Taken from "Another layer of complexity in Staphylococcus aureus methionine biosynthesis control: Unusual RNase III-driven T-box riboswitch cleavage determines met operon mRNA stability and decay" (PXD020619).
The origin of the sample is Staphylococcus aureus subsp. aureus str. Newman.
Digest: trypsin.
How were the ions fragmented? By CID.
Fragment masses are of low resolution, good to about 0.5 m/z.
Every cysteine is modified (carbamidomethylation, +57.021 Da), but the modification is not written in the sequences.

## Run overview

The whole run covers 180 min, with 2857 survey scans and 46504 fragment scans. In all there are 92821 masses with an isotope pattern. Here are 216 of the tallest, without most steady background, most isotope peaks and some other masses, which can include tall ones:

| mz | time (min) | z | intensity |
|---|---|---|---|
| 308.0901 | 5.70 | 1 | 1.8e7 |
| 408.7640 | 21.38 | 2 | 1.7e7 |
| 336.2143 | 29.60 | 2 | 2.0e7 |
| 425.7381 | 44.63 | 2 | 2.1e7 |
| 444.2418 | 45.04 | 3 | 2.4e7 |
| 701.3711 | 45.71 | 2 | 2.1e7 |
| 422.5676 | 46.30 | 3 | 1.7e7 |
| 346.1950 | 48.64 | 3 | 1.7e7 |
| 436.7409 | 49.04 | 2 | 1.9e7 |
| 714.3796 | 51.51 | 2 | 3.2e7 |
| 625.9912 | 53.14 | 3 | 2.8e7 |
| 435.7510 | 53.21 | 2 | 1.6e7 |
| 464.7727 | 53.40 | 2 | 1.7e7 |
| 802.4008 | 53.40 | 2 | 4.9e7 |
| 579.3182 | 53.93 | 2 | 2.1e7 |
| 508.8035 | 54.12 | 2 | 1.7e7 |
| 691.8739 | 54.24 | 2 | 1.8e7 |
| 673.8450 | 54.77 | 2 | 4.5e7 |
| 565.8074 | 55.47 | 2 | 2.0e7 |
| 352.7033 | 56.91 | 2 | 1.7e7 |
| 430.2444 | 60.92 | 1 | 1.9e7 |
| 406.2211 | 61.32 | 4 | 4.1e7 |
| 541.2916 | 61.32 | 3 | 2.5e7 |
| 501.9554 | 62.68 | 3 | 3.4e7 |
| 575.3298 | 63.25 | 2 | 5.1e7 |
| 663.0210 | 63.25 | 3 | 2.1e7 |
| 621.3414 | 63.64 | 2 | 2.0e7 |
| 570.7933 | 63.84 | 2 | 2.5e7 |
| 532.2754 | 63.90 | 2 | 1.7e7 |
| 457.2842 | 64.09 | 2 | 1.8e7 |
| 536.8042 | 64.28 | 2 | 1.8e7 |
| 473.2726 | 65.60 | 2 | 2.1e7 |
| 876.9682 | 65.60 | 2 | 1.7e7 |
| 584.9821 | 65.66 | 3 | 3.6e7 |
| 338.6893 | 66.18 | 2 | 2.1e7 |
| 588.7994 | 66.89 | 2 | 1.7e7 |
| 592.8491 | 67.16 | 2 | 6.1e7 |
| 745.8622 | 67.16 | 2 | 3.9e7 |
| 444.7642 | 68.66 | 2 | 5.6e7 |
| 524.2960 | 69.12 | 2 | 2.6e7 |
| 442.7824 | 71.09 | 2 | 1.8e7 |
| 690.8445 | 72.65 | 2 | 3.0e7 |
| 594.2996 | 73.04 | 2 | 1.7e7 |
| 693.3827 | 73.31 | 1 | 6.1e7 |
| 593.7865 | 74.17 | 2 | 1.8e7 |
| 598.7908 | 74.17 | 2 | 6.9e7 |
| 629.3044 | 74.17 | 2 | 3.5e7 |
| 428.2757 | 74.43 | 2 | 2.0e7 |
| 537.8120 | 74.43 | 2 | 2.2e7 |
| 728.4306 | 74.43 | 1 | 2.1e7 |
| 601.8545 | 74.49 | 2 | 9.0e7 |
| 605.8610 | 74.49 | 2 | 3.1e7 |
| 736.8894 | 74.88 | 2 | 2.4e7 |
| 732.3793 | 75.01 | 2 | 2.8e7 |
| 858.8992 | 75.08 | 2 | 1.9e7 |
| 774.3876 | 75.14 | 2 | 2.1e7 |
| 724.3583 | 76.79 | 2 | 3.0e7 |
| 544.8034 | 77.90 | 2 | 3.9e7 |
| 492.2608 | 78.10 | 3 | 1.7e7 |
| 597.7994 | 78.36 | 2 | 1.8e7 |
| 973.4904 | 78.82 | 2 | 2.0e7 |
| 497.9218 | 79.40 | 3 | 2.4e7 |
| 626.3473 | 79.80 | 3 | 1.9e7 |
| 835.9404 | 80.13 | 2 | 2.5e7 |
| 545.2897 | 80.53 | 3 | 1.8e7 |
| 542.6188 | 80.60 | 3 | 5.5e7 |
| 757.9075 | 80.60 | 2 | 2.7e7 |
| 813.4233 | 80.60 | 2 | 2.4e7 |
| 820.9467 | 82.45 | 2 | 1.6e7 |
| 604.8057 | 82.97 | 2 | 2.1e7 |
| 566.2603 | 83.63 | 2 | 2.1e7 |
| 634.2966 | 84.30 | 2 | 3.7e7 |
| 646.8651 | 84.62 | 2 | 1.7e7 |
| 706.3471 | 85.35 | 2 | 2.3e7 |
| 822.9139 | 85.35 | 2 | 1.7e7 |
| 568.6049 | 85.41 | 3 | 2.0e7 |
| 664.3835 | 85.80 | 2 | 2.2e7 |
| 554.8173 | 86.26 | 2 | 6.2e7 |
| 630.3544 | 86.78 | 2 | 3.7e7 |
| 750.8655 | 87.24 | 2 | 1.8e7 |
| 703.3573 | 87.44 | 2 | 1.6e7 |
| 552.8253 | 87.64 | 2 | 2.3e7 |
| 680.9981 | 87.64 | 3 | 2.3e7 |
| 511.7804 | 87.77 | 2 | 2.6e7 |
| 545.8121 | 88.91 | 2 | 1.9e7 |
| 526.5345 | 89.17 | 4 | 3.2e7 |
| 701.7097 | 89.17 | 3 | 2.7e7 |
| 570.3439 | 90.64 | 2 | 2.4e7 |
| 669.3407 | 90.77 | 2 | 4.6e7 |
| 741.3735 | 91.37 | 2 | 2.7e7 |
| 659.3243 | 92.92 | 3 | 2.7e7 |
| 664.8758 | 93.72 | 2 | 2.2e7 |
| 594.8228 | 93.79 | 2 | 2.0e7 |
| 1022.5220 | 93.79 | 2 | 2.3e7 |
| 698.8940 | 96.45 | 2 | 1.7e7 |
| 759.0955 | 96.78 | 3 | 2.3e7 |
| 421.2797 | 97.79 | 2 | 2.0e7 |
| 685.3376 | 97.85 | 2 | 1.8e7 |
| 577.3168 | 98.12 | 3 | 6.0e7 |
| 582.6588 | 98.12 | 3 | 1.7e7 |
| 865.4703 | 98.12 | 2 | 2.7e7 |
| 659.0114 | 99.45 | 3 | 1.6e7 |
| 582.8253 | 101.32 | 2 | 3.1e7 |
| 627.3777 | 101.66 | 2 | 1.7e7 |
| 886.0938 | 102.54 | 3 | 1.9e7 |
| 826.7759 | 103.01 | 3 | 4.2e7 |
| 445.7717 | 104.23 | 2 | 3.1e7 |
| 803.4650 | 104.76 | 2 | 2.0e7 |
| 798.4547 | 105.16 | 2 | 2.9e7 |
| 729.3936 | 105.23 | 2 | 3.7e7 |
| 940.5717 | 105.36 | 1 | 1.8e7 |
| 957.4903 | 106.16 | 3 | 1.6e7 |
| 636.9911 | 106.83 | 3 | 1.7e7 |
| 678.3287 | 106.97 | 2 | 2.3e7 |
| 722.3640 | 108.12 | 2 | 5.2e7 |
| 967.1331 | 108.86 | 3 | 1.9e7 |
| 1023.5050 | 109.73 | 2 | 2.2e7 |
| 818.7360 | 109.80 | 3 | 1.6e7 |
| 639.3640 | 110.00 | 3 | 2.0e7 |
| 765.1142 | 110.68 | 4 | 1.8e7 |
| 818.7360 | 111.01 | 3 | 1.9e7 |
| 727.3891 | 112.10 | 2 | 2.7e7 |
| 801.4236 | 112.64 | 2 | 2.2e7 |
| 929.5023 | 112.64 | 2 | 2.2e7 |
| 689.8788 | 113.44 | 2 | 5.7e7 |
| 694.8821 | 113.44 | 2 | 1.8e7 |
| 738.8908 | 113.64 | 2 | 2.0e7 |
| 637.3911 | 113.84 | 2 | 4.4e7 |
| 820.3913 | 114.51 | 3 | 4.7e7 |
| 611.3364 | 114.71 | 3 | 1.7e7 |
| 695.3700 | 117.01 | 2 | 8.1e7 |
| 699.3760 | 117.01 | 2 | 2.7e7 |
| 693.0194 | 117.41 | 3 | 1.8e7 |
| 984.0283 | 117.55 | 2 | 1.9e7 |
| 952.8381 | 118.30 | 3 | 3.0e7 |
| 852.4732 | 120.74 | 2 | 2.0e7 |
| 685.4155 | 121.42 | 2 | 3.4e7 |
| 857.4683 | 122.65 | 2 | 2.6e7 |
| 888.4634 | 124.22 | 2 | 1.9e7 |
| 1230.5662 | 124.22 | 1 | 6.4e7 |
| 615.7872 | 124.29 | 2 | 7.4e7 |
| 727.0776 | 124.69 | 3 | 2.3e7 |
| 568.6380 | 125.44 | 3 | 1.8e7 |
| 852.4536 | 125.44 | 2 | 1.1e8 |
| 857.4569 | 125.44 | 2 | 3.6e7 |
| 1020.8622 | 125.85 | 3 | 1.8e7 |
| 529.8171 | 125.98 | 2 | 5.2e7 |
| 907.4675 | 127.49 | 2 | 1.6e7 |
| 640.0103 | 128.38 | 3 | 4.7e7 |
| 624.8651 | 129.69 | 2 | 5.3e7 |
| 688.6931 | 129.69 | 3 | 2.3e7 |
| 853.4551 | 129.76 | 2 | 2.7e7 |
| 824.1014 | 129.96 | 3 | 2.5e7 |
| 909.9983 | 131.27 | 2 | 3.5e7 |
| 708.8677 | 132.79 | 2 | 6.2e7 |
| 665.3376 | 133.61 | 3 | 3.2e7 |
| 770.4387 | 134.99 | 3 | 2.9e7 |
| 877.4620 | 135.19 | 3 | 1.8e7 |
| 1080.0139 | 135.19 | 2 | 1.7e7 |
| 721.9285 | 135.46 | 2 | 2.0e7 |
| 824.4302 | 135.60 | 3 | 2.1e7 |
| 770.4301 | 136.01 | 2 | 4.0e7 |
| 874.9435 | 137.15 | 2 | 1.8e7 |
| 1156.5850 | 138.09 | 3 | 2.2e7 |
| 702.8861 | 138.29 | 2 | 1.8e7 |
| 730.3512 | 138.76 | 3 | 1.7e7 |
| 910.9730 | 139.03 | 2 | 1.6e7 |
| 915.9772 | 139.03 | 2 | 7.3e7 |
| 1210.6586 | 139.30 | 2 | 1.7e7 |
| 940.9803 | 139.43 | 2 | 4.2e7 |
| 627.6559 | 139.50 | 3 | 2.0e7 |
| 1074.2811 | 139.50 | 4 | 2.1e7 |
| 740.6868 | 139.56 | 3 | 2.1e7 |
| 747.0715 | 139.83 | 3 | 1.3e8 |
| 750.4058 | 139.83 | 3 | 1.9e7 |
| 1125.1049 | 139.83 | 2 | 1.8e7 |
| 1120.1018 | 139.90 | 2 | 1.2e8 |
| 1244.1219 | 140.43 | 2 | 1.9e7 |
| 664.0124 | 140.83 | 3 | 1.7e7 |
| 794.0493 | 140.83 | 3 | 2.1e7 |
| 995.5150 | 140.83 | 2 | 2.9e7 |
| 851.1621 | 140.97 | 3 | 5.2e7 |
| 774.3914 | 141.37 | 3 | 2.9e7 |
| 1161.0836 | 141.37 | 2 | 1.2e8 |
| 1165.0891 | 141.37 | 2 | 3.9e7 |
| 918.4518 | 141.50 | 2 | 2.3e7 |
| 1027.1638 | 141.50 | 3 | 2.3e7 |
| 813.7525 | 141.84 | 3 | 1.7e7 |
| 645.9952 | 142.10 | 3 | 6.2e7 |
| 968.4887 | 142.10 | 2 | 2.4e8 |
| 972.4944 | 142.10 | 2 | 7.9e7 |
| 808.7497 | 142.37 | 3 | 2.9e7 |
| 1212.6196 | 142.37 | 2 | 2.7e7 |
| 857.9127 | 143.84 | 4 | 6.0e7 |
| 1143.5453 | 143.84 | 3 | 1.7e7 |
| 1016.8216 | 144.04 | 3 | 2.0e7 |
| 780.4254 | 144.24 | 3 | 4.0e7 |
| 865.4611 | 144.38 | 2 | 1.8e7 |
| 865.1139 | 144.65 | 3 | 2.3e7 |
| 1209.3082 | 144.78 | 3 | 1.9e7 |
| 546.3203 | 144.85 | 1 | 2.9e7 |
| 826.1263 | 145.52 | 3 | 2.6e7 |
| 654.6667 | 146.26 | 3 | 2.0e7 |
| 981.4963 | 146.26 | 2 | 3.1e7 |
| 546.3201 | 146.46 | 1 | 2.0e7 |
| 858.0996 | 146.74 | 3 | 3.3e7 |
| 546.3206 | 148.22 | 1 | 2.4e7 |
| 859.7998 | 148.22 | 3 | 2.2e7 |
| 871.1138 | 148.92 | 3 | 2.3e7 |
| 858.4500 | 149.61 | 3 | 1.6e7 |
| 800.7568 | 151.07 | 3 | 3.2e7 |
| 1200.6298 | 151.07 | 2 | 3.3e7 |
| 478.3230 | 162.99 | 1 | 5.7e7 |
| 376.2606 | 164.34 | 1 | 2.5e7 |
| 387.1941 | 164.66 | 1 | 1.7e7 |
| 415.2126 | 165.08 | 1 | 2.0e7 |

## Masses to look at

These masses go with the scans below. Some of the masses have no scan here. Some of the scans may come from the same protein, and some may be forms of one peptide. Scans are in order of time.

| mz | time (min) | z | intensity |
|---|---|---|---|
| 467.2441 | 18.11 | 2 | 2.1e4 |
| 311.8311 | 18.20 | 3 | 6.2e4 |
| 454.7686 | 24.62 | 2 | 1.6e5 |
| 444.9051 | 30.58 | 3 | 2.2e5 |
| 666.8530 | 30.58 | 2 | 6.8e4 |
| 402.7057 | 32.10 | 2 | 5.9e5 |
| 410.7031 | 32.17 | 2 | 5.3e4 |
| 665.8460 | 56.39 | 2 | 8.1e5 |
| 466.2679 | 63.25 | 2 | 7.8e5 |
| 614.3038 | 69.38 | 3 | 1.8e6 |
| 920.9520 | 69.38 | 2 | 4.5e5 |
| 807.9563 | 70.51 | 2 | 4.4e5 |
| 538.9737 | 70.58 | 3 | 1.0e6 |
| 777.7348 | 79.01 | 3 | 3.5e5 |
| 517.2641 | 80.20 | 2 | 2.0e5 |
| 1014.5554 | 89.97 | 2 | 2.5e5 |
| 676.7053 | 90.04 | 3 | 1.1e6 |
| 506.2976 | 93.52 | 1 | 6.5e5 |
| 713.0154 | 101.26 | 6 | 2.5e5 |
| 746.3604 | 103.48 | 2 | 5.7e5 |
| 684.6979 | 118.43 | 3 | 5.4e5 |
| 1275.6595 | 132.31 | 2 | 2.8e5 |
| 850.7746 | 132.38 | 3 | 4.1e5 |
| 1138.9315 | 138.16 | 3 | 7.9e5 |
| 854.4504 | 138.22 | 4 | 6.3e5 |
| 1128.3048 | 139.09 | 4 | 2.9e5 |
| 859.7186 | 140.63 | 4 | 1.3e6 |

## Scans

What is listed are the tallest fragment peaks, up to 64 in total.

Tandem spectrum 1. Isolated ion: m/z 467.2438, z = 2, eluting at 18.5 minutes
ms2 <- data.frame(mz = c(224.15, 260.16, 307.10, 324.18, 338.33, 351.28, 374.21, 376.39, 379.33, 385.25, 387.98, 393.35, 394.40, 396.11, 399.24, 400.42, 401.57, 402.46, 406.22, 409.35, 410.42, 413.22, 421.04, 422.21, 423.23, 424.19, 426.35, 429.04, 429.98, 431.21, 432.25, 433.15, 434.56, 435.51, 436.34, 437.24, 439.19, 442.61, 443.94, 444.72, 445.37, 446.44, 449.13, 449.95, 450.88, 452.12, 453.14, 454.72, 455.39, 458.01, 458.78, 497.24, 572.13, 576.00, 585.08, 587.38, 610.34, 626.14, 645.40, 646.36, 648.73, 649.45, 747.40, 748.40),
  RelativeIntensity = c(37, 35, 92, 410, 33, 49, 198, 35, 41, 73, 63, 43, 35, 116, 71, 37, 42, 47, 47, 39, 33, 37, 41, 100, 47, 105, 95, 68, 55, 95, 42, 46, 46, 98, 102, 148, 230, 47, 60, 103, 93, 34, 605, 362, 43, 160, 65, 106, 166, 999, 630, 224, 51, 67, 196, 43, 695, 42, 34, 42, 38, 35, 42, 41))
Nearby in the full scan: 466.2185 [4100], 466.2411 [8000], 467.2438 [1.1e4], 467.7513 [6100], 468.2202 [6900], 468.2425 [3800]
Interpreted peaks:
- 458.01: p-H2O²⁺
- 610.34: y(5)
- 324.18: b(2)
- 497.24: y(4)
- 374.21: y(6)²⁺
- 437.24: b(3)
- 426.35: y(3)
- 307.10: b(2)-NH3
- 747.40: y(6)
- 645.40: b(5)
Peptide: WHLAHNR [99%]

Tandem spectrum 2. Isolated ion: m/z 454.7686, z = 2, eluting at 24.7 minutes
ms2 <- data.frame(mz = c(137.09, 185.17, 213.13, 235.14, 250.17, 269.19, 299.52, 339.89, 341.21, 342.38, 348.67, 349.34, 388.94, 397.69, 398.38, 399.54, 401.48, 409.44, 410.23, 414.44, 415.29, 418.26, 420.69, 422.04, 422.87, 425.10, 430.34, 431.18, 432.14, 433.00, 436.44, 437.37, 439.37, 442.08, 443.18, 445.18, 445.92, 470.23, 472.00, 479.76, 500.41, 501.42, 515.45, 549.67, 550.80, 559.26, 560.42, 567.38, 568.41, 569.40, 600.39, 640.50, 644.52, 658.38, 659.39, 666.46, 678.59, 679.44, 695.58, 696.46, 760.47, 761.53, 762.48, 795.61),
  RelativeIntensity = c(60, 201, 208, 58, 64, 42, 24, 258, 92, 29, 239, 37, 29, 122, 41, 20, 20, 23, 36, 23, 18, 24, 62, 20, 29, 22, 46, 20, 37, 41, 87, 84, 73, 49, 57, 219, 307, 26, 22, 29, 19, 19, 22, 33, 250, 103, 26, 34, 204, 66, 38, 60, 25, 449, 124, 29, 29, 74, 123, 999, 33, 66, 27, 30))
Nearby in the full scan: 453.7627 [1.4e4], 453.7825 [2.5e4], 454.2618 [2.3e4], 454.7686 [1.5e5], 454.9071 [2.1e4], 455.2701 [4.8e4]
Interpreted peaks:
- 696.46: y(6)
- 445.92: p-H2O²⁺
- 339.89: y(6)-H2O²⁺
- 348.67: y(6)²⁺
- 213.13: b(2)
- 568.41: y(5)
- 185.17: a(2)
- 341.21: b(3)
- 679.44: y(6)-NH3
- 439.37: y(4)
- 569.40: b(5)
- 640.50: b(6)
- 269.19: y(2)
- 795.61: y(7)
- 470.23: b(4)
Peptide: LVQEVANK[Label:13C(6)15N(2)] [99%]

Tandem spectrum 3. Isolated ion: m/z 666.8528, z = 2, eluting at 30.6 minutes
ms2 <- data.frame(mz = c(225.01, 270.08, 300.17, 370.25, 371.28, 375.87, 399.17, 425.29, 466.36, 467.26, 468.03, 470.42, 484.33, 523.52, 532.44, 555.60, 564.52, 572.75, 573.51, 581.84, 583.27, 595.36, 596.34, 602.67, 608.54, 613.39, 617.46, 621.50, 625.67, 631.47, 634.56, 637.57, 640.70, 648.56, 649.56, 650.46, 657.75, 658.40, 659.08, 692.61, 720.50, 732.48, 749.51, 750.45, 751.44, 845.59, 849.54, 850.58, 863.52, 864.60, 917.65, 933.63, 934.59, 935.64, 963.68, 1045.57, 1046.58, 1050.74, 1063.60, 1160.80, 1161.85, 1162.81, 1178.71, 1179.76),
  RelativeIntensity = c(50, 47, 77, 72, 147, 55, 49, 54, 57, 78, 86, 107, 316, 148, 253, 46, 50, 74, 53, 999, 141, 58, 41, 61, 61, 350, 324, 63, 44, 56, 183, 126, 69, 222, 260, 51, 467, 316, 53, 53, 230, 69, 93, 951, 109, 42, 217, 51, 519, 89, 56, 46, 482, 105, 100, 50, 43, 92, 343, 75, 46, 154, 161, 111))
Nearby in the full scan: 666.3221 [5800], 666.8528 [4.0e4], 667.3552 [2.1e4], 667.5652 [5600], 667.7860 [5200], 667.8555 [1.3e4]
Interpreted peaks:
- 581.84: y(10)²⁺
- 750.45: y(6)
- 863.52: y(7)
- 934.59: y(8)
- 657.75: p-H2O²⁺
- 613.39: y(5)
- 1063.60: y(9)
- 617.46: y(11)²⁺
- 484.33: y(4)
- 532.44: y(9)²⁺
- 720.50: b(7)
- 849.54: b(8)
- 1178.71: b(11)
- 1162.81: y(10)
- 523.52: y(9)-H2O²⁺
- 371.28: a(4)
- 1179.76: b(11) iso1
- 751.44: y(6) iso1
- 470.42: b(5)
- 935.64: y(8) iso1
- 963.68: b(9)
- 1050.74: b(10)
- 864.60: y(7) iso1
- 468.03: y(8)²⁺
- 467.26: y(4)-NH3
- 1160.80: b(11)-H2O
- 370.25: y(3)
- 732.48: y(6)-H2O
- 595.36: y(5)-H2O
- 466.36: y(4)-H2O
- 375.87: y(6)²⁺
- 850.58: b(8) iso1
- 1045.57: y(9)-H2O
- 399.17: b(4)
- 1161.85: b(11)-H2O iso1
- 845.59: y(7)-H2O
Peptide: VAVEALHENSQK[Label:13C(6)15N(2)] [99%]

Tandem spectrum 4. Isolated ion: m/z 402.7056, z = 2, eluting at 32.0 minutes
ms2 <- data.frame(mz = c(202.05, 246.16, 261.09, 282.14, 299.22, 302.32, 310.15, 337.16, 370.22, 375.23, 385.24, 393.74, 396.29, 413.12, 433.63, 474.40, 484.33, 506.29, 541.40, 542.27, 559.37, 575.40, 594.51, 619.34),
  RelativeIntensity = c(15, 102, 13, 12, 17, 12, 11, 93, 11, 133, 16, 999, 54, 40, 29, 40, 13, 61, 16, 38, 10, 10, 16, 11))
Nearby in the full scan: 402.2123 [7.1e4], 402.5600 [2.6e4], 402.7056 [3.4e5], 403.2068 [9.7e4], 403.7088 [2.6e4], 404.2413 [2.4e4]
Interpreted peaks:
- 393.74: p-H2O²⁺
- 375.23: y(3)
- 246.16: y(2)
- 506.29: y(4)
- 413.12: b(4)-NH3
- 542.27: b(5)-NH3
Peptide: QGLMEAR [99%]

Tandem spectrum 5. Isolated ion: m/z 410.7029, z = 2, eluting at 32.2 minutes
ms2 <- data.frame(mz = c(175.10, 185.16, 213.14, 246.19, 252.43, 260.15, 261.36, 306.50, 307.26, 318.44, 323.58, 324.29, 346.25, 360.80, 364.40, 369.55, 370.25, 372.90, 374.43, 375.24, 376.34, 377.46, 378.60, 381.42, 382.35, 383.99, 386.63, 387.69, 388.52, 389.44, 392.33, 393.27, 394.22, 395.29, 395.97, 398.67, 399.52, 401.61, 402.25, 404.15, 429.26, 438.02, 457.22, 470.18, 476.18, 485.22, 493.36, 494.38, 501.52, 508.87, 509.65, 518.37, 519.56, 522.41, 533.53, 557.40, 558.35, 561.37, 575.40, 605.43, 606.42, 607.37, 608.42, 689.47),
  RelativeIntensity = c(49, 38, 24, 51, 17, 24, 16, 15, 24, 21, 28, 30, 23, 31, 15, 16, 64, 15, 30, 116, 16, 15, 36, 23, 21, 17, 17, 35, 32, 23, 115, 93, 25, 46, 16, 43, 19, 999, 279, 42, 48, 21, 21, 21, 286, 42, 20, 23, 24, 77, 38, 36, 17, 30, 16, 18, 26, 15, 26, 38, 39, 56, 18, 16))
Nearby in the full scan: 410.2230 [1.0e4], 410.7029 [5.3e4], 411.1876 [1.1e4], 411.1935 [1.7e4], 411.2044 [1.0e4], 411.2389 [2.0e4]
Interpreted peaks:
- 401.61: p-H2O²⁺
- 375.24: y(3)
- 246.19: y(2)
- 175.10: y(1)
- 429.26: b(4)-NH3
- 575.40: b(5)
- 376.34: y(3) iso1
Peptide: QGLM[Oxidation]EAR [99%]

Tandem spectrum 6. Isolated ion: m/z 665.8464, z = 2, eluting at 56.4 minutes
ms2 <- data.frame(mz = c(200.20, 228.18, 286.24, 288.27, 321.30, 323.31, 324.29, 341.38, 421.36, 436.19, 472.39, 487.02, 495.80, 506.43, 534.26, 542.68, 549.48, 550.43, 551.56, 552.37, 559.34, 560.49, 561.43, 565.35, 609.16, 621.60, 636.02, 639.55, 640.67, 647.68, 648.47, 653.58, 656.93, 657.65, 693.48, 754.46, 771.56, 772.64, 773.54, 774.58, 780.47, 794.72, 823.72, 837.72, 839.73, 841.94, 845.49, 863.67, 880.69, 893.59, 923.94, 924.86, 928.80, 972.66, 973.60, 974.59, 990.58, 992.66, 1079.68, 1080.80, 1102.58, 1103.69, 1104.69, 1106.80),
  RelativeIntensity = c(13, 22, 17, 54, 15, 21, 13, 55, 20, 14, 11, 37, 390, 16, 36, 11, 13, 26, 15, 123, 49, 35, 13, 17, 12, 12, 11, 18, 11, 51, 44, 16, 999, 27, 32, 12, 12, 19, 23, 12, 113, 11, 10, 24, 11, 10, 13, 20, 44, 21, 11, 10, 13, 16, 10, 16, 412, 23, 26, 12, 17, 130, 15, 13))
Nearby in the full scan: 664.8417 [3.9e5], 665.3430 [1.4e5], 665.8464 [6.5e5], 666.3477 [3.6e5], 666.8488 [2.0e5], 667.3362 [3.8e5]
Interpreted peaks:
- 656.93: p-H2O²⁺
- 990.58: y(9)
- 495.80: y(9)²⁺
- 1103.69: y(10)
- 552.37: y(10)²⁺
- 780.47: y(7)
- 341.38: b(3)
- 487.02: y(9)-H2O²⁺
- 693.48: y(6)
- 1079.68: b(10)-H2O
- 992.66: b(9)-H2O
- 228.18: b(2)
- 893.59: y(8)
- 323.31: b(3)-H2O
- 421.36: b(4)-NH3
- 1104.69: y(10) iso1
- 1080.80: b(10)-H2O iso1
Peptide: QVLPLSQEDSSK [99%]

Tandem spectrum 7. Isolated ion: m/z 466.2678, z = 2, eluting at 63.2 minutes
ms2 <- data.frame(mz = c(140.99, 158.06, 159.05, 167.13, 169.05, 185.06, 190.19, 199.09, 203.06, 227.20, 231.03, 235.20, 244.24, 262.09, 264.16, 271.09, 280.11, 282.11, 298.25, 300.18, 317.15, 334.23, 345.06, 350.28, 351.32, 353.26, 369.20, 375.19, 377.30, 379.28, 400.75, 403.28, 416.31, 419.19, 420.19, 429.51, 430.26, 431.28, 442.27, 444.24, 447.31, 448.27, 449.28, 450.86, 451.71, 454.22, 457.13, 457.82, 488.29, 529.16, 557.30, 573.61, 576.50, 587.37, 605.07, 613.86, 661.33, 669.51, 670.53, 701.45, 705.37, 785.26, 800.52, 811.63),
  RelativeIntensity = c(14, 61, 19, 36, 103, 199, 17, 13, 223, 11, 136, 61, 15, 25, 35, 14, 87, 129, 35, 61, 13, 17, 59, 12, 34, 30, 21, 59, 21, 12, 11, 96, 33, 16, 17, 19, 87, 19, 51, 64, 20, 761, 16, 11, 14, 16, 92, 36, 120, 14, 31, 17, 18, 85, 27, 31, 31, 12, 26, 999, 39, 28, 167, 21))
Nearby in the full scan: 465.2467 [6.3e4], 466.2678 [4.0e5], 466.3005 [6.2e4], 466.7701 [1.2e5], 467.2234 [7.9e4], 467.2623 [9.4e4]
Interpreted peaks:
- 701.45: y(6)
- 203.06: a(2)
- 800.52: y(7)
- 231.03: b(2)
- 488.29: y(4)
- 457.13: p-H2O²⁺
- 587.37: y(5)
- 444.24: b(4)
- 375.19: y(3)
- 345.06: b(3)
- 351.32: y(6)²⁺
- 416.31: a(4)
- 557.30: b(5)
- 670.53: b(6)
- 262.09: y(2)
Peptide: MVNVILDK [99%]

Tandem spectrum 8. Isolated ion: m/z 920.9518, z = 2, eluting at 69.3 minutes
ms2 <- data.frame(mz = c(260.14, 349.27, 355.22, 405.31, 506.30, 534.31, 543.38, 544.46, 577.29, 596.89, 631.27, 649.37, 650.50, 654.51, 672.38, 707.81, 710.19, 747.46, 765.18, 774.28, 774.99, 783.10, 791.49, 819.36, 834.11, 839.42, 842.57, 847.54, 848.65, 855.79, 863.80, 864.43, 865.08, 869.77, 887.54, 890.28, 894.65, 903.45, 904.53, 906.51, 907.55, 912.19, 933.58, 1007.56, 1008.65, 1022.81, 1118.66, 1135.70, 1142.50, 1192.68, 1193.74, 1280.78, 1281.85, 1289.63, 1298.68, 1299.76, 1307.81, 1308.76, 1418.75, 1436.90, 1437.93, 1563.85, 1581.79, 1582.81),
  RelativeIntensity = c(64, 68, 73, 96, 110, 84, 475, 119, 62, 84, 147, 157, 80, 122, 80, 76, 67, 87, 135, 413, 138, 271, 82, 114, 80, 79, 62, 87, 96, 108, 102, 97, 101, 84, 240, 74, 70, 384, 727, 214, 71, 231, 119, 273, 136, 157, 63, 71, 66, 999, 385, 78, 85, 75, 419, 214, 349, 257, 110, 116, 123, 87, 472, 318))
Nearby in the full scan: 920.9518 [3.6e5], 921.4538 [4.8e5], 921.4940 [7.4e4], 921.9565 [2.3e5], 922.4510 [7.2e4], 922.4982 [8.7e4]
Interpreted peaks:
- 1192.68: y(11)
- 543.38: y(5)
- 1581.79: b(14)
- 1298.68: b(11)
- 1193.74: y(11) iso1
- 1307.81: y(12)
- 1582.81: b(14) iso1
- 1007.56: y(9)
- 783.10: y(14)²⁺
- 1308.76: y(12) iso1
- 912.19: p-H2O²⁺
- 906.51: y(8)
- 1299.76: b(11) iso1
- 649.37: b(5)
- 631.27: b(5)-H2O
- 1008.65: y(9) iso1
- 1437.93: y(13) iso1
- 654.51: y(12)²⁺ or y(6)-H2O
- 544.46: y(5) iso1
- 1436.90: y(13)
- 819.36: y(7)
- 506.30: a(4)
- 1418.75: y(13)-H2O
- 864.43: y(15)²⁺
- 405.31: b(3)
- 1563.85: b(14)-H2O
- 596.89: y(11)²⁺
- 534.31: b(4)
- 791.49: b(14)²⁺
- 672.38: y(6)
- 650.50: b(5) iso1
- 1280.78: b(11)-H2O
- 1289.63: y(12)-H2O
- 1135.70: y(10)
- 1118.66: y(10)-NH3
Peptide: LYQEN[Deamidated]GKTSFEPADLK [99%]

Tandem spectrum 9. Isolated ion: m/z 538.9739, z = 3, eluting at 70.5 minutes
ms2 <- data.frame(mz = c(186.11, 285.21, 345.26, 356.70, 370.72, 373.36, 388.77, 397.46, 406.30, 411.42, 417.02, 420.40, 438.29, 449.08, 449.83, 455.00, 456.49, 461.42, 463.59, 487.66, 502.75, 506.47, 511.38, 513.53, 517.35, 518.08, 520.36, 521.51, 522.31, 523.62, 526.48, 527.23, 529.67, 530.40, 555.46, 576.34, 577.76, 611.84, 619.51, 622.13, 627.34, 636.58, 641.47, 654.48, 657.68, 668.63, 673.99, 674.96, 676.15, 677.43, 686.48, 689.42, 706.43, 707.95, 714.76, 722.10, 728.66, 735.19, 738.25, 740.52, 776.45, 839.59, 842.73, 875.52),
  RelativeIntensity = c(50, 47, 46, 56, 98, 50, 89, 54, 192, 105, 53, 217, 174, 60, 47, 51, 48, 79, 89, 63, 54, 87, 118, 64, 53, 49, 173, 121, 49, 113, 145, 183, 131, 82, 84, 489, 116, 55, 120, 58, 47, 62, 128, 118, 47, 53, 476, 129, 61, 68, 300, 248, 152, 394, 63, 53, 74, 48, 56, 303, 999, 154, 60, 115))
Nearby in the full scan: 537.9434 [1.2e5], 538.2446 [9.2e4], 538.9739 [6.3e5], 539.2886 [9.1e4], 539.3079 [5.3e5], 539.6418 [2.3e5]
Interpreted peaks:
- 776.45: y(7)
- 576.34: y(5)
- 740.52: b(7)
- 689.42: y(6)
- 420.40: b(8)²⁺
- 438.29: y(8)²⁺
- 520.36: b(10)²⁺ or y(14)³⁺
- 839.59: b(8)
- 706.43: b(13)²⁺ or y(13)-H2O²⁺
- 641.47: b(6)
- 511.38: b(10)-H2O²⁺
- 577.76: b(11)²⁺
- 875.52: y(8)
- 411.42: b(8)-H2O²⁺
- 370.72: b(7)²⁺
- 388.77: y(7)²⁺
- 461.42: y(4)
- 513.53: b(5)
- 735.19: b(14)²⁺
- 345.26: y(6)²⁺
Peptide: GKLTLQVVSIDEQGK [99%]

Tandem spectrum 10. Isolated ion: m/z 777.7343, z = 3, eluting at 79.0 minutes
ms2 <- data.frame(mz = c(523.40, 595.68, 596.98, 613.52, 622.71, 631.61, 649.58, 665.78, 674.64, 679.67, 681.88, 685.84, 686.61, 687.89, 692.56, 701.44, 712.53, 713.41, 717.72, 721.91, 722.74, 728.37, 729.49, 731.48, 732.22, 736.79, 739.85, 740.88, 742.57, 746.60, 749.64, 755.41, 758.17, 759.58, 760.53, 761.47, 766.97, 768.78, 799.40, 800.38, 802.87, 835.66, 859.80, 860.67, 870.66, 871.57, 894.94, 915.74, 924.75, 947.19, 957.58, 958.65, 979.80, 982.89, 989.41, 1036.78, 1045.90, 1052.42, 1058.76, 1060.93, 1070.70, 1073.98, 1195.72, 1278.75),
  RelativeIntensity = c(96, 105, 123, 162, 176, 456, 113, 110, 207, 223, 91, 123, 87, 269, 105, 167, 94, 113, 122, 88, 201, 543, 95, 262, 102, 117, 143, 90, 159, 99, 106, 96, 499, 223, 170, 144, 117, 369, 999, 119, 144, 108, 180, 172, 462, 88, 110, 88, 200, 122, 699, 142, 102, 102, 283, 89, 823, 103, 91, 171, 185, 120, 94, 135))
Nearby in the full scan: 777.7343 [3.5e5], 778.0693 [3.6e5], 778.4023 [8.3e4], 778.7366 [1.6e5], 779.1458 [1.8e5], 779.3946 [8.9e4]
Interpreted peaks:
- 799.40: y(7)
- 1045.90: b(20)²⁺
- 957.58: y(9)
- 728.37: y(6)
- 758.17: b(15)-H2O²⁺
- 870.66: y(8)
- 631.61: b(12)²⁺
- 989.41: b(19)²⁺
- 731.48: b(14)²⁺
- 924.75: b(18)²⁺
- 1070.70: y(10)
- 613.52: y(5)
- 802.87: b(16)²⁺
- 958.65: y(9) iso1
- 800.38: y(7) iso1
- 766.97: b(15)²⁺
- 649.58: y(13)²⁺
- 835.66: b(7)
- 1052.42: y(20)²⁺
- 729.49: y(6) iso1
- 871.57: y(8) iso1
Peptide: VENK[Label:13C(6)15N(2)]NEIAQVGAISAADEEIGR[Label:13C(6)15N(4)] [99%]

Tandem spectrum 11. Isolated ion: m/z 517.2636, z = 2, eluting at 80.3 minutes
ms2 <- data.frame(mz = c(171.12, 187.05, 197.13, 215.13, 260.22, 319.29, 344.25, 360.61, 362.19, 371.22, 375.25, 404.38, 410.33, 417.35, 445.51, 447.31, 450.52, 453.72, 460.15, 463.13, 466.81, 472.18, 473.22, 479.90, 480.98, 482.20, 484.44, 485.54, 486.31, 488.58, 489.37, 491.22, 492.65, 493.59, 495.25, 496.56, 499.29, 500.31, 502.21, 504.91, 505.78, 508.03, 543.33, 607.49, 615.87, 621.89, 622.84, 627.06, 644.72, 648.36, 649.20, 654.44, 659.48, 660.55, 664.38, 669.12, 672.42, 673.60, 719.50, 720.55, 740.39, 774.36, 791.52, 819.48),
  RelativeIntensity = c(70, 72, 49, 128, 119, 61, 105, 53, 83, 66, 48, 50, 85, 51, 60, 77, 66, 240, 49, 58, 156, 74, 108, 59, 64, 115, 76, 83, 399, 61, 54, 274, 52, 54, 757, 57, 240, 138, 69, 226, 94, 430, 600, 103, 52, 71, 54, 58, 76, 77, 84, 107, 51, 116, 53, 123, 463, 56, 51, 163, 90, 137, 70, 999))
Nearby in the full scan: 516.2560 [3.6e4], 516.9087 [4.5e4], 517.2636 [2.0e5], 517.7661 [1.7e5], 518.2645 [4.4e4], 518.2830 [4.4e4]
Relative to scan 8, this peptide measures about 807.38 Da lighter. The peaks in common include that scan's y(5), y(6) and y(7). Shifted by that mass: scan 8's b(11) to 491.22 (b(4) here), b(14) to 774.36 (b(7) here).
Interpreted peaks:
- 819.48: y(7)
- 543.33: y(5)
- 672.42: y(6)
- 508.03: p-H2O²⁺
- 491.22: b(4)
- 453.72: y(8)²⁺
- 774.36: b(7)
- 215.13: b(2)
- 260.22: y(2)
- 473.22: b(4)-H2O
- 344.25: b(3)-H2O
- 410.33: y(7)²⁺
- 362.19: b(3)
- 187.05: a(2)
- 673.60: y(6) iso1
- 197.13: b(2)-H2O
- 375.25: y(3)
Peptide: [Delta:H(2)C(2)]-TSFEPADLK [70%]

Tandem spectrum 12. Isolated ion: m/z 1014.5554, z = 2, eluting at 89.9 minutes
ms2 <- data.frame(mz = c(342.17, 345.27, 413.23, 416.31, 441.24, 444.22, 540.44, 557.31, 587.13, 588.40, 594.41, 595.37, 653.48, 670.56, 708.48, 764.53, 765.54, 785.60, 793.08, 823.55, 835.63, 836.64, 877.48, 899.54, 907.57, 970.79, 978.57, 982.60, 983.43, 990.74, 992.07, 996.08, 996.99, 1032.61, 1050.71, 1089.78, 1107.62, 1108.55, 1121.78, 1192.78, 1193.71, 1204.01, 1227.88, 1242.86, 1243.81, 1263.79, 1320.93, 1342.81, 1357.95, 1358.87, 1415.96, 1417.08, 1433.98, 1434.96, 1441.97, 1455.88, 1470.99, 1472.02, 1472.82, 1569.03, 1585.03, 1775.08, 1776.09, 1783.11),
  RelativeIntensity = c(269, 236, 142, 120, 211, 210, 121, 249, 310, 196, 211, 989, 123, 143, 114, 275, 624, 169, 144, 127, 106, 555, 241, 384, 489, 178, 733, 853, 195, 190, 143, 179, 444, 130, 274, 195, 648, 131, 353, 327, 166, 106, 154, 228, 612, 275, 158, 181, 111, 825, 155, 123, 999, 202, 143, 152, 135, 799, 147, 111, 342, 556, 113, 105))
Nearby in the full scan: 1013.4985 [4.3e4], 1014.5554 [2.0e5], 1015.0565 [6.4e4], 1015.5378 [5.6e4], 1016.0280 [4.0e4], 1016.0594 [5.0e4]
Against scan 7, this peptide measures about 1096.58 Da heavier. The peaks in common include that scan's b(3), b(4), b(5) and b(6). Moved by the same mass, divided by the ion's charge: scan 7's y(2) to 1358.87 (y(13) here), y(3) to 1472.02 (y(14) here), y(4) to 1585.03 (y(15) here), y(6)²⁺ to 899.54 (y(17)²⁺ here).
Interpreted peaks:
- 1433.98: b(14)
- 595.37: y(5)
- 1358.87: y(13)
- 1472.02: y(14)
- 978.57: y(10)
- 1107.62: y(11)
- 765.54: y(7)
- 1243.81: y(12)
- 1775.08: b(17)
- 836.64: y(8)
- 907.57: y(9)
- 899.54: y(17)²⁺
- 1121.78: b(10)
- 1585.03: y(15)
- 1192.78: b(11)
- 1263.79: b(12)
- 1050.71: b(9)
- 557.31: b(5)
- 345.27: b(3)
- 444.22: b(4)
- 1434.96: b(14) iso1
- 1089.78: y(11)-H2O
- 785.60: b(7)
- 1193.71: b(11) iso1
- 1320.93: b(13)
- 1415.96: b(14)-H2O
- 1472.82: y(14) iso1
- 793.08: y(15)²⁺
- 670.56: b(6)
- 1108.55: y(11) iso1
- 1032.61: b(9)-H2O
- 653.48: b(6)-NH3
- 1417.08: b(14)-H2O iso1
- 540.44: b(5)-NH3
- 416.31: a(4)
- 708.48: y(6)
- 1776.09: b(17) iso1
Peptide: MVNVILDK[Label:13C(6)15N(2)]EAAAGLPEDVK[Label:13C(6)15N(2)] [99%]

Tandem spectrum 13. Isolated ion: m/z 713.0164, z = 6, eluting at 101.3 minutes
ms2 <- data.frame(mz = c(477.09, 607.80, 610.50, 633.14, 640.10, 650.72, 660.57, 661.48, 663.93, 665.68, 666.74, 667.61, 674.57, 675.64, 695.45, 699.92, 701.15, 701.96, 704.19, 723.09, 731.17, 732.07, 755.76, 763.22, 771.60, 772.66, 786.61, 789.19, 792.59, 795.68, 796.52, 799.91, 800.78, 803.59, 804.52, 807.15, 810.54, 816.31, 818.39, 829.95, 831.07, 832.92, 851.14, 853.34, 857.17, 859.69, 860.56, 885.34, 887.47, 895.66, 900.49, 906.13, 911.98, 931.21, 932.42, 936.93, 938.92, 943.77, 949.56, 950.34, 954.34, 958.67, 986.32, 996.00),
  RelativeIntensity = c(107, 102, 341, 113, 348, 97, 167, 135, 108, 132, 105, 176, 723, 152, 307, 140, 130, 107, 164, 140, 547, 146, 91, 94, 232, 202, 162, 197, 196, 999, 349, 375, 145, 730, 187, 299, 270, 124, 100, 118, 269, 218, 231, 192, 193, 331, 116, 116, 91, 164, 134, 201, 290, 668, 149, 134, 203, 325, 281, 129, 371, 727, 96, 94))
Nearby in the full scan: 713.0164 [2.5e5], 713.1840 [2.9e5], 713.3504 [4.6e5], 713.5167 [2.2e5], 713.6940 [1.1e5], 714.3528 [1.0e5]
Interpreted peaks:
- 795.68: y(12)²⁺
- 674.57: y(10)²⁺
- 731.17: y(11)²⁺
- 954.34: b(17)²⁺
- 610.50: y(9)²⁺
- 859.69: b(8)
- 943.77: y(7)
- 860.56: b(8) iso1
Peptide: LMAQSSIKPMVNQIEVHPYFNQQELQEFCDRHDIK [90%]

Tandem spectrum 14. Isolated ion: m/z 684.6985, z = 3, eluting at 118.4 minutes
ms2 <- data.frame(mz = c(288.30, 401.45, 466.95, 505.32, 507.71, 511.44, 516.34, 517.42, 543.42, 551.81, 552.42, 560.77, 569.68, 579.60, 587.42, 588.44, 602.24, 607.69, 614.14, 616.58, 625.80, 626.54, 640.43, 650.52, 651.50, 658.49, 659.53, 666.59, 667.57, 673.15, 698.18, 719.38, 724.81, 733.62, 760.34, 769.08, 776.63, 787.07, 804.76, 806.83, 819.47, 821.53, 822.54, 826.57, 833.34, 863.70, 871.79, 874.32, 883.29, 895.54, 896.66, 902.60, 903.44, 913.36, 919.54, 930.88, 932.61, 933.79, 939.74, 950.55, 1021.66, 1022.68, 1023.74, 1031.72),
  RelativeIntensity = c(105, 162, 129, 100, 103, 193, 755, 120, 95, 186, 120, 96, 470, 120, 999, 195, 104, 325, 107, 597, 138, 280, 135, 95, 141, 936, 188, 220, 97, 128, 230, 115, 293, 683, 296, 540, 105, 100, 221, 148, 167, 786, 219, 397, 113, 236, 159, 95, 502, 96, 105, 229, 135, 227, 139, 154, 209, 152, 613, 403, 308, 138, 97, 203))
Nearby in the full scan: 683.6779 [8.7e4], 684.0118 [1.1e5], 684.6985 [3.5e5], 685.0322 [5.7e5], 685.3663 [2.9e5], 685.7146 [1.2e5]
Interpreted peaks:
- 587.42: y(5)
- 658.49: y(6)
- 821.53: y(7)
- 516.34: y(4)
- 733.62: b(13)²⁺
- 939.74: b(17)²⁺
- 616.58: b(11)²⁺
- 769.08: b(14)²⁺
- 883.29: b(16)²⁺
- 950.55: y(8)
- 826.57: b(15)²⁺
- 1021.66: y(9)
- 698.18: b(12)²⁺
- 913.36: y(16)²⁺
- 822.54: y(7) iso1
- 932.61: b(8) or y(8)-H2O
- 588.44: y(5) iso1
- 511.44: y(9)²⁺
- 659.53: y(6) iso1
- 551.81: b(10)²⁺ or y(10)-H2O²⁺
- 819.47: b(7)
- 401.45: y(3) or b(7)-H2O²⁺
- 1022.68: y(9) iso1
- 640.43: y(6)-H2O
- 466.95: b(8)²⁺
- 517.42: y(4) iso1
- 288.30: y(2)
- 560.77: y(10)²⁺
Peptide: KVFDNSQLVAEYAADIIR [99%]

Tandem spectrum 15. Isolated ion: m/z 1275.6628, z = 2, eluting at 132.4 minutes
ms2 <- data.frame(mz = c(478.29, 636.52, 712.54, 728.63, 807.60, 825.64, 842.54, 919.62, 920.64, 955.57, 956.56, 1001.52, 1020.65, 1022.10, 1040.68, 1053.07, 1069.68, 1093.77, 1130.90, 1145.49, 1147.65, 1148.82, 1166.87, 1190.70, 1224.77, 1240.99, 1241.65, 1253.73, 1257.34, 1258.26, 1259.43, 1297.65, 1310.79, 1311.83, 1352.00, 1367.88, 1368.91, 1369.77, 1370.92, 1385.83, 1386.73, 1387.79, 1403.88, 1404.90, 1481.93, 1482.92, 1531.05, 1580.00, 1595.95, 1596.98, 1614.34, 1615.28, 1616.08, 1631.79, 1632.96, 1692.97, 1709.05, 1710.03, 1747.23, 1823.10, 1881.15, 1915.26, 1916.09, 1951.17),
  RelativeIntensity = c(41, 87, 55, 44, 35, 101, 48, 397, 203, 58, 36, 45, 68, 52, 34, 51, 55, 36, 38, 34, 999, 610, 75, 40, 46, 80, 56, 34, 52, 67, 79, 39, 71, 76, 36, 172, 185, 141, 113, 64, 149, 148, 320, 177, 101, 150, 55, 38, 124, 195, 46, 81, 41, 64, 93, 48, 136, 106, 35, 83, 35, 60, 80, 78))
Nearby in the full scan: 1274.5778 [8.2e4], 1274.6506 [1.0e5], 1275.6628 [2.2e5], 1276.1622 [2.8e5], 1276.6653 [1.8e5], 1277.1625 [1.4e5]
Interpreted peaks:
- 1147.65: y(11)
- 1148.82: y(11) iso1
- 919.62: y(9)
- 1403.88: b(12)
- 920.64: y(9) iso1
- 1368.91: y(13) iso1
- 1404.90: b(12) iso1
- 1367.88: y(13)
- 1482.92: b(13)-H2O
- 1386.73: b(12)-NH3
- 1387.79: b(12)-NH3 iso1
- 1709.05: y(16)
- 1595.95: y(15)
- 1710.03: y(16) iso1
- 1481.93: y(14)
- 825.64: b(7)-NH3
- 636.52: y(6)
- 1166.87: b(10)-NH3
- 1310.79: y(12)
- 1385.83: b(12)-H2O
- 955.57: b(8)
- 712.54: b(6)-NH3
- 1069.68: b(9)
- 842.54: b(7)
- 956.56: b(8) iso1
Peptide: MLNEIQILNNGYPMPSVGLGVYK [90%]

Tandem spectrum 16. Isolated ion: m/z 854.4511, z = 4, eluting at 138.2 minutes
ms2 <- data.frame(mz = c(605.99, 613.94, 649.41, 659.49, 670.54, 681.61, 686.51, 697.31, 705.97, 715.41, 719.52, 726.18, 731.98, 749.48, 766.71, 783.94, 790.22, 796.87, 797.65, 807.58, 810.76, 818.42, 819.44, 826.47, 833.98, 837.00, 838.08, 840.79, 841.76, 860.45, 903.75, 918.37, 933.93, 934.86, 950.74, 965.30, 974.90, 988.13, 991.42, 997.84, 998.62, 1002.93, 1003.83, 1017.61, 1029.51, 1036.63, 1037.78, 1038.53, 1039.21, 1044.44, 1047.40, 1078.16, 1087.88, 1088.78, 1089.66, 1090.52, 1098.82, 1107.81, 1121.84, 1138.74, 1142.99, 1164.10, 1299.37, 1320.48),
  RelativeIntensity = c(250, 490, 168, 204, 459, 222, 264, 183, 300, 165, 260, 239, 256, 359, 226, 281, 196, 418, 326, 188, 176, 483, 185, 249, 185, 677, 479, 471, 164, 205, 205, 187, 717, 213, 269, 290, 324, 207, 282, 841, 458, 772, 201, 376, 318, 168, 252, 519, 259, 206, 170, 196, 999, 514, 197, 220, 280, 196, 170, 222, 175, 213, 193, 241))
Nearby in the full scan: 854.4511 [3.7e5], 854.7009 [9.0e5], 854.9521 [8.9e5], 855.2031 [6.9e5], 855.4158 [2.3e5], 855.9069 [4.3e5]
Interpreted peaks:
- 1002.93: y(20)²⁺
- 1038.53: y(21)²⁺
- 613.94: b(11)²⁺
- 818.42: y(7)
- 670.54: b(12)²⁺
- 1017.61: y(9)
- 974.90: y(19)²⁺
- 705.97: b(13)²⁺
- 1164.10: b(23)²⁺
- 1107.81: b(22)²⁺
- 1299.37: b(26)²⁺
- 819.44: y(7) iso1
Peptide: LVQEVANKTNEIAGDGTTTATVLAQAMIQEGLK [90%]

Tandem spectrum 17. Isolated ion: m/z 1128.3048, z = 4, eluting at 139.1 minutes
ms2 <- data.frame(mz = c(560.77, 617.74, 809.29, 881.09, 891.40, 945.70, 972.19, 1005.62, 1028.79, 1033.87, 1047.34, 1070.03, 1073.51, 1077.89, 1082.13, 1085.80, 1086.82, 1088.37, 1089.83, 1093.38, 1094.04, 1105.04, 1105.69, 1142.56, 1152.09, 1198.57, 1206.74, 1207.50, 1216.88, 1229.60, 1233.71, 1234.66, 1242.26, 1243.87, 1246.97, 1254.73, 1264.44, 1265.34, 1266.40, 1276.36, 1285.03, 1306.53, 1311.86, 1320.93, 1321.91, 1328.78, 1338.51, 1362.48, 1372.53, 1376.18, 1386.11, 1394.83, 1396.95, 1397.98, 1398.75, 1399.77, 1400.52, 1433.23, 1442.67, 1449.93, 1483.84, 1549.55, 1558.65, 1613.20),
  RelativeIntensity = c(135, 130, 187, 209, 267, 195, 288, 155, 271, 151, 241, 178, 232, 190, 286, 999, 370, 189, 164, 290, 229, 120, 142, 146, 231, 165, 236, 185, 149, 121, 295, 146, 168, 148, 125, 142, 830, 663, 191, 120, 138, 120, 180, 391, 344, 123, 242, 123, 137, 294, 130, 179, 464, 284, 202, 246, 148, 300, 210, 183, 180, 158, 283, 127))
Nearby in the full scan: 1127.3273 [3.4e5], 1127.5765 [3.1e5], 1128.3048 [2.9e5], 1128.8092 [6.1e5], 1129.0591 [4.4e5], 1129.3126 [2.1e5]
Interpreted peaks:
- 1085.80: y(18)²⁺
- 1264.44: y(21)²⁺
- 1396.95: b(13)
- 1320.93: y(22)²⁺
- 1233.71: b(12)
- 1093.38: y(27)³⁺
- 972.19: y(16)²⁺
- 1397.98: b(13) iso1
- 1028.79: y(17)²⁺
- 1206.74: y(20)²⁺
- 881.09: y(22)³⁺
- 1449.93: y(24)²⁺
- 1483.84: b(14)
- 1005.62: b(10)
- 1142.56: y(19)²⁺
- 1234.66: b(12) iso1
- 1105.69: b(20)-H2O²⁺
- 1285.03: b(23)²⁺
- 560.77: b(11)²⁺
- 1229.60: y(11)
Peptide: SVQALANHAIDLYSEEEIDELNIYYSHYVSVLENKPTSR [90%]

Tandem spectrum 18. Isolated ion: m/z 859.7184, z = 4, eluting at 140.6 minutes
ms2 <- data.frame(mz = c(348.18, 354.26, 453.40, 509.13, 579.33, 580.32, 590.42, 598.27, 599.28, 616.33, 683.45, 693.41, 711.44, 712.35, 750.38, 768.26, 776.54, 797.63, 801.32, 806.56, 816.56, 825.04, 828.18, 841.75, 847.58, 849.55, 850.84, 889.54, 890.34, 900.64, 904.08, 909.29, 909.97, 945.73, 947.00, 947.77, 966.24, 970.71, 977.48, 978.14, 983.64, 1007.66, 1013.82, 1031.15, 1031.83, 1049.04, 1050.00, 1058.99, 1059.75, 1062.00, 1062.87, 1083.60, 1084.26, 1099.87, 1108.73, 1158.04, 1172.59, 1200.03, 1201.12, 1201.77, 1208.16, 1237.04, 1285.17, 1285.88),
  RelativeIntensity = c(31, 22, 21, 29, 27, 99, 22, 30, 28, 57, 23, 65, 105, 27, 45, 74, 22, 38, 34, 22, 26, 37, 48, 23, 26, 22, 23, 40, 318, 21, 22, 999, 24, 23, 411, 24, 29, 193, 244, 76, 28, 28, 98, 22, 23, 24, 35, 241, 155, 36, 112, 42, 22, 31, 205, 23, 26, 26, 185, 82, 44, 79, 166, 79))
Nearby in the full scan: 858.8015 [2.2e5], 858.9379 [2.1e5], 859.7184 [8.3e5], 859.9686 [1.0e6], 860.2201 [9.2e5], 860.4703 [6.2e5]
Interpreted peaks:
- 909.29: y(25)³⁺
- 947.00: y(26)³⁺
- 890.34: y(24)³⁺
- 977.48: y(17)²⁺
- 1058.99: y(9) or y(18)²⁺
- 1108.73: y(19)²⁺
- 970.71: y(27)³⁺
- 1201.12: y(21)²⁺
- 1285.17: y(23)²⁺
- 1062.87: y(29)³⁺
- 711.44: b(6)
- 580.32: b(5)-H2O
- 1013.82: y(28)³⁺
- 693.41: b(6)-H2O
- 750.38: b(7)-H2O
- 598.27: b(5)
- 712.35: b(6) iso1
- 816.56: y(7)
- 945.73: y(8)
- 849.55: b(8)-H2O
- 590.42: y(5)
Peptide: SYFEALGVPAGQVYPIAYEK[Label:13C(6)15N(2)]DAIELIADK[Label:13C(6)15N(2)]IK[Label:13C(6)15N(2)] [99%]

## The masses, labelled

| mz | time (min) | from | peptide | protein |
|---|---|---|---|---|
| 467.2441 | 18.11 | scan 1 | WHLAHNR | Aldo/keto reductase family protein (A0A0H3K7I4) |
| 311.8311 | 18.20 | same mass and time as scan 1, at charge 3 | WHLAHNR | Aldo/keto reductase family protein (A0A0H3K7I4) |
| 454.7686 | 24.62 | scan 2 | LVQEVANK[Label:13C(6)15N(2)] | groEL |
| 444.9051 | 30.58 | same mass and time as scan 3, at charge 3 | VAVEALHENSQK[Label:13C(6)15N(2)] | groEL |
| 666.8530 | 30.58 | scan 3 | VAVEALHENSQK[Label:13C(6)15N(2)] | groEL |
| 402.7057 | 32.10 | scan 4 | QGLMEAR | Uncharacterized protein (A0A0H3KHB9) |
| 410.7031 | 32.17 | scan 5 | QGLM[Oxidation]EAR | Uncharacterized protein (A0A0H3KHB9) |
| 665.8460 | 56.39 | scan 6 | QVLPLSQEDSSK | atpG |
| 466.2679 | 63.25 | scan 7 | MVNVILDK | Uncharacterized protein (A0A0H3KHB9) |
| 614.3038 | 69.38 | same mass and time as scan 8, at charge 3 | LYQEN[Deamidated]GKTSFEPADLK | Uncharacterized protein (A0A0H3KHB9) |
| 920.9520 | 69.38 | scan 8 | LYQEN[Deamidated]GKTSFEPADLK | Uncharacterized protein (A0A0H3KHB9) |
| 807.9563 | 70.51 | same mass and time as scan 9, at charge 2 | GKLTLQVVSIDEQGK | Uncharacterized protein (A0A0H3KHB9) |
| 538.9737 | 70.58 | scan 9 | GKLTLQVVSIDEQGK | Uncharacterized protein (A0A0H3KHB9) |
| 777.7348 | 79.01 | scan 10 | VENK[Label:13C(6)15N(2)]NEIAQVGAISAADEEIGR[Label:13C(6)15N(4)] | groEL |
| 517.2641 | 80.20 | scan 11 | [Delta:H(2)C(2)]-TSFEPADLK (uncertain) | Uncharacterized protein (A0A0H3KHB9), if the peptide is right |
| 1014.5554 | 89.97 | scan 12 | MVNVILDK[Label:13C(6)15N(2)]EAAAGLPEDVK[Label:13C(6)15N(2)] | Uncharacterized protein (A0A0H3KHB9) |
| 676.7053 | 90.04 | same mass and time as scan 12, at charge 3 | MVNVILDK[Label:13C(6)15N(2)]EAAAGLPEDVK[Label:13C(6)15N(2)] | Uncharacterized protein (A0A0H3KHB9) |
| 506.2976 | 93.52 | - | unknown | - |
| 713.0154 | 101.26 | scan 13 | LMAQSSIKPMVNQIEVHPYFNQQELQEFCDRHDIK | Aldo/keto reductase family protein (A0A0H3K7I4) |
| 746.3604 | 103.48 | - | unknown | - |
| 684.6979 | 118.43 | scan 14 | KVFDNSQLVAEYAADIIR | Uncharacterized protein (A0A0H3KHB9) |
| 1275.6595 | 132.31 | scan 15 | MLNEIQILNNGYPMPSVGLGVYK | Aldo/keto reductase family protein (A0A0H3K7I4) |
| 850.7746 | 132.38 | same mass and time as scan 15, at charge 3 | MLNEIQILNNGYPMPSVGLGVYK | Aldo/keto reductase family protein (A0A0H3K7I4) |
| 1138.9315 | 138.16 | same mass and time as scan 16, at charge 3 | LVQEVANKTNEIAGDGTTTATVLAQAMIQEGLK | groEL |
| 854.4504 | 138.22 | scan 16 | LVQEVANKTNEIAGDGTTTATVLAQAMIQEGLK | groEL |
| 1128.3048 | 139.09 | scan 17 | SVQALANHAIDLYSEEEIDELNIYYSHYVSVLENKPTSR | atpG |
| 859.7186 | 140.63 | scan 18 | SYFEALGVPAGQVYPIAYEK[Label:13C(6)15N(2)]DAIELIADK[Label:13C(6)15N(2)]IK[Label:13C(6)15N(2)] | Uncharacterized protein (A0A0H3KHB9) |

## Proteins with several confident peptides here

- Scans 1, 13 and 15: 3 peptides of Aldo/keto reductase family protein (NWMN_0672, A0A0H3K7I4). These scans cover residues 1-23, 149-183 and 220-226 of its 279 residues.
- Scans 2, 3, 10 and 16: 4 peptides of Chaperonin GroEL (groEL, A6QIM7). These scans cover residues 72-104 and 125-158 of its 538 residues.
- Scans 4, 5, 7, 8, 9, 12, 14 and 18: 7 peptides of Uncharacterized protein (NWMN_1746, A0A0H3KHB9). These scans cover residues 6-23, 73-103, 109-123, 130-136, 154-169 and 173-191 of its 199 residues. Scan 11 may belong here too.
- Scans 6 and 17: 2 peptides of ATP synthase gamma chain (atpG, A6QIU8). These scans cover residues 148-198 of its 288 residues.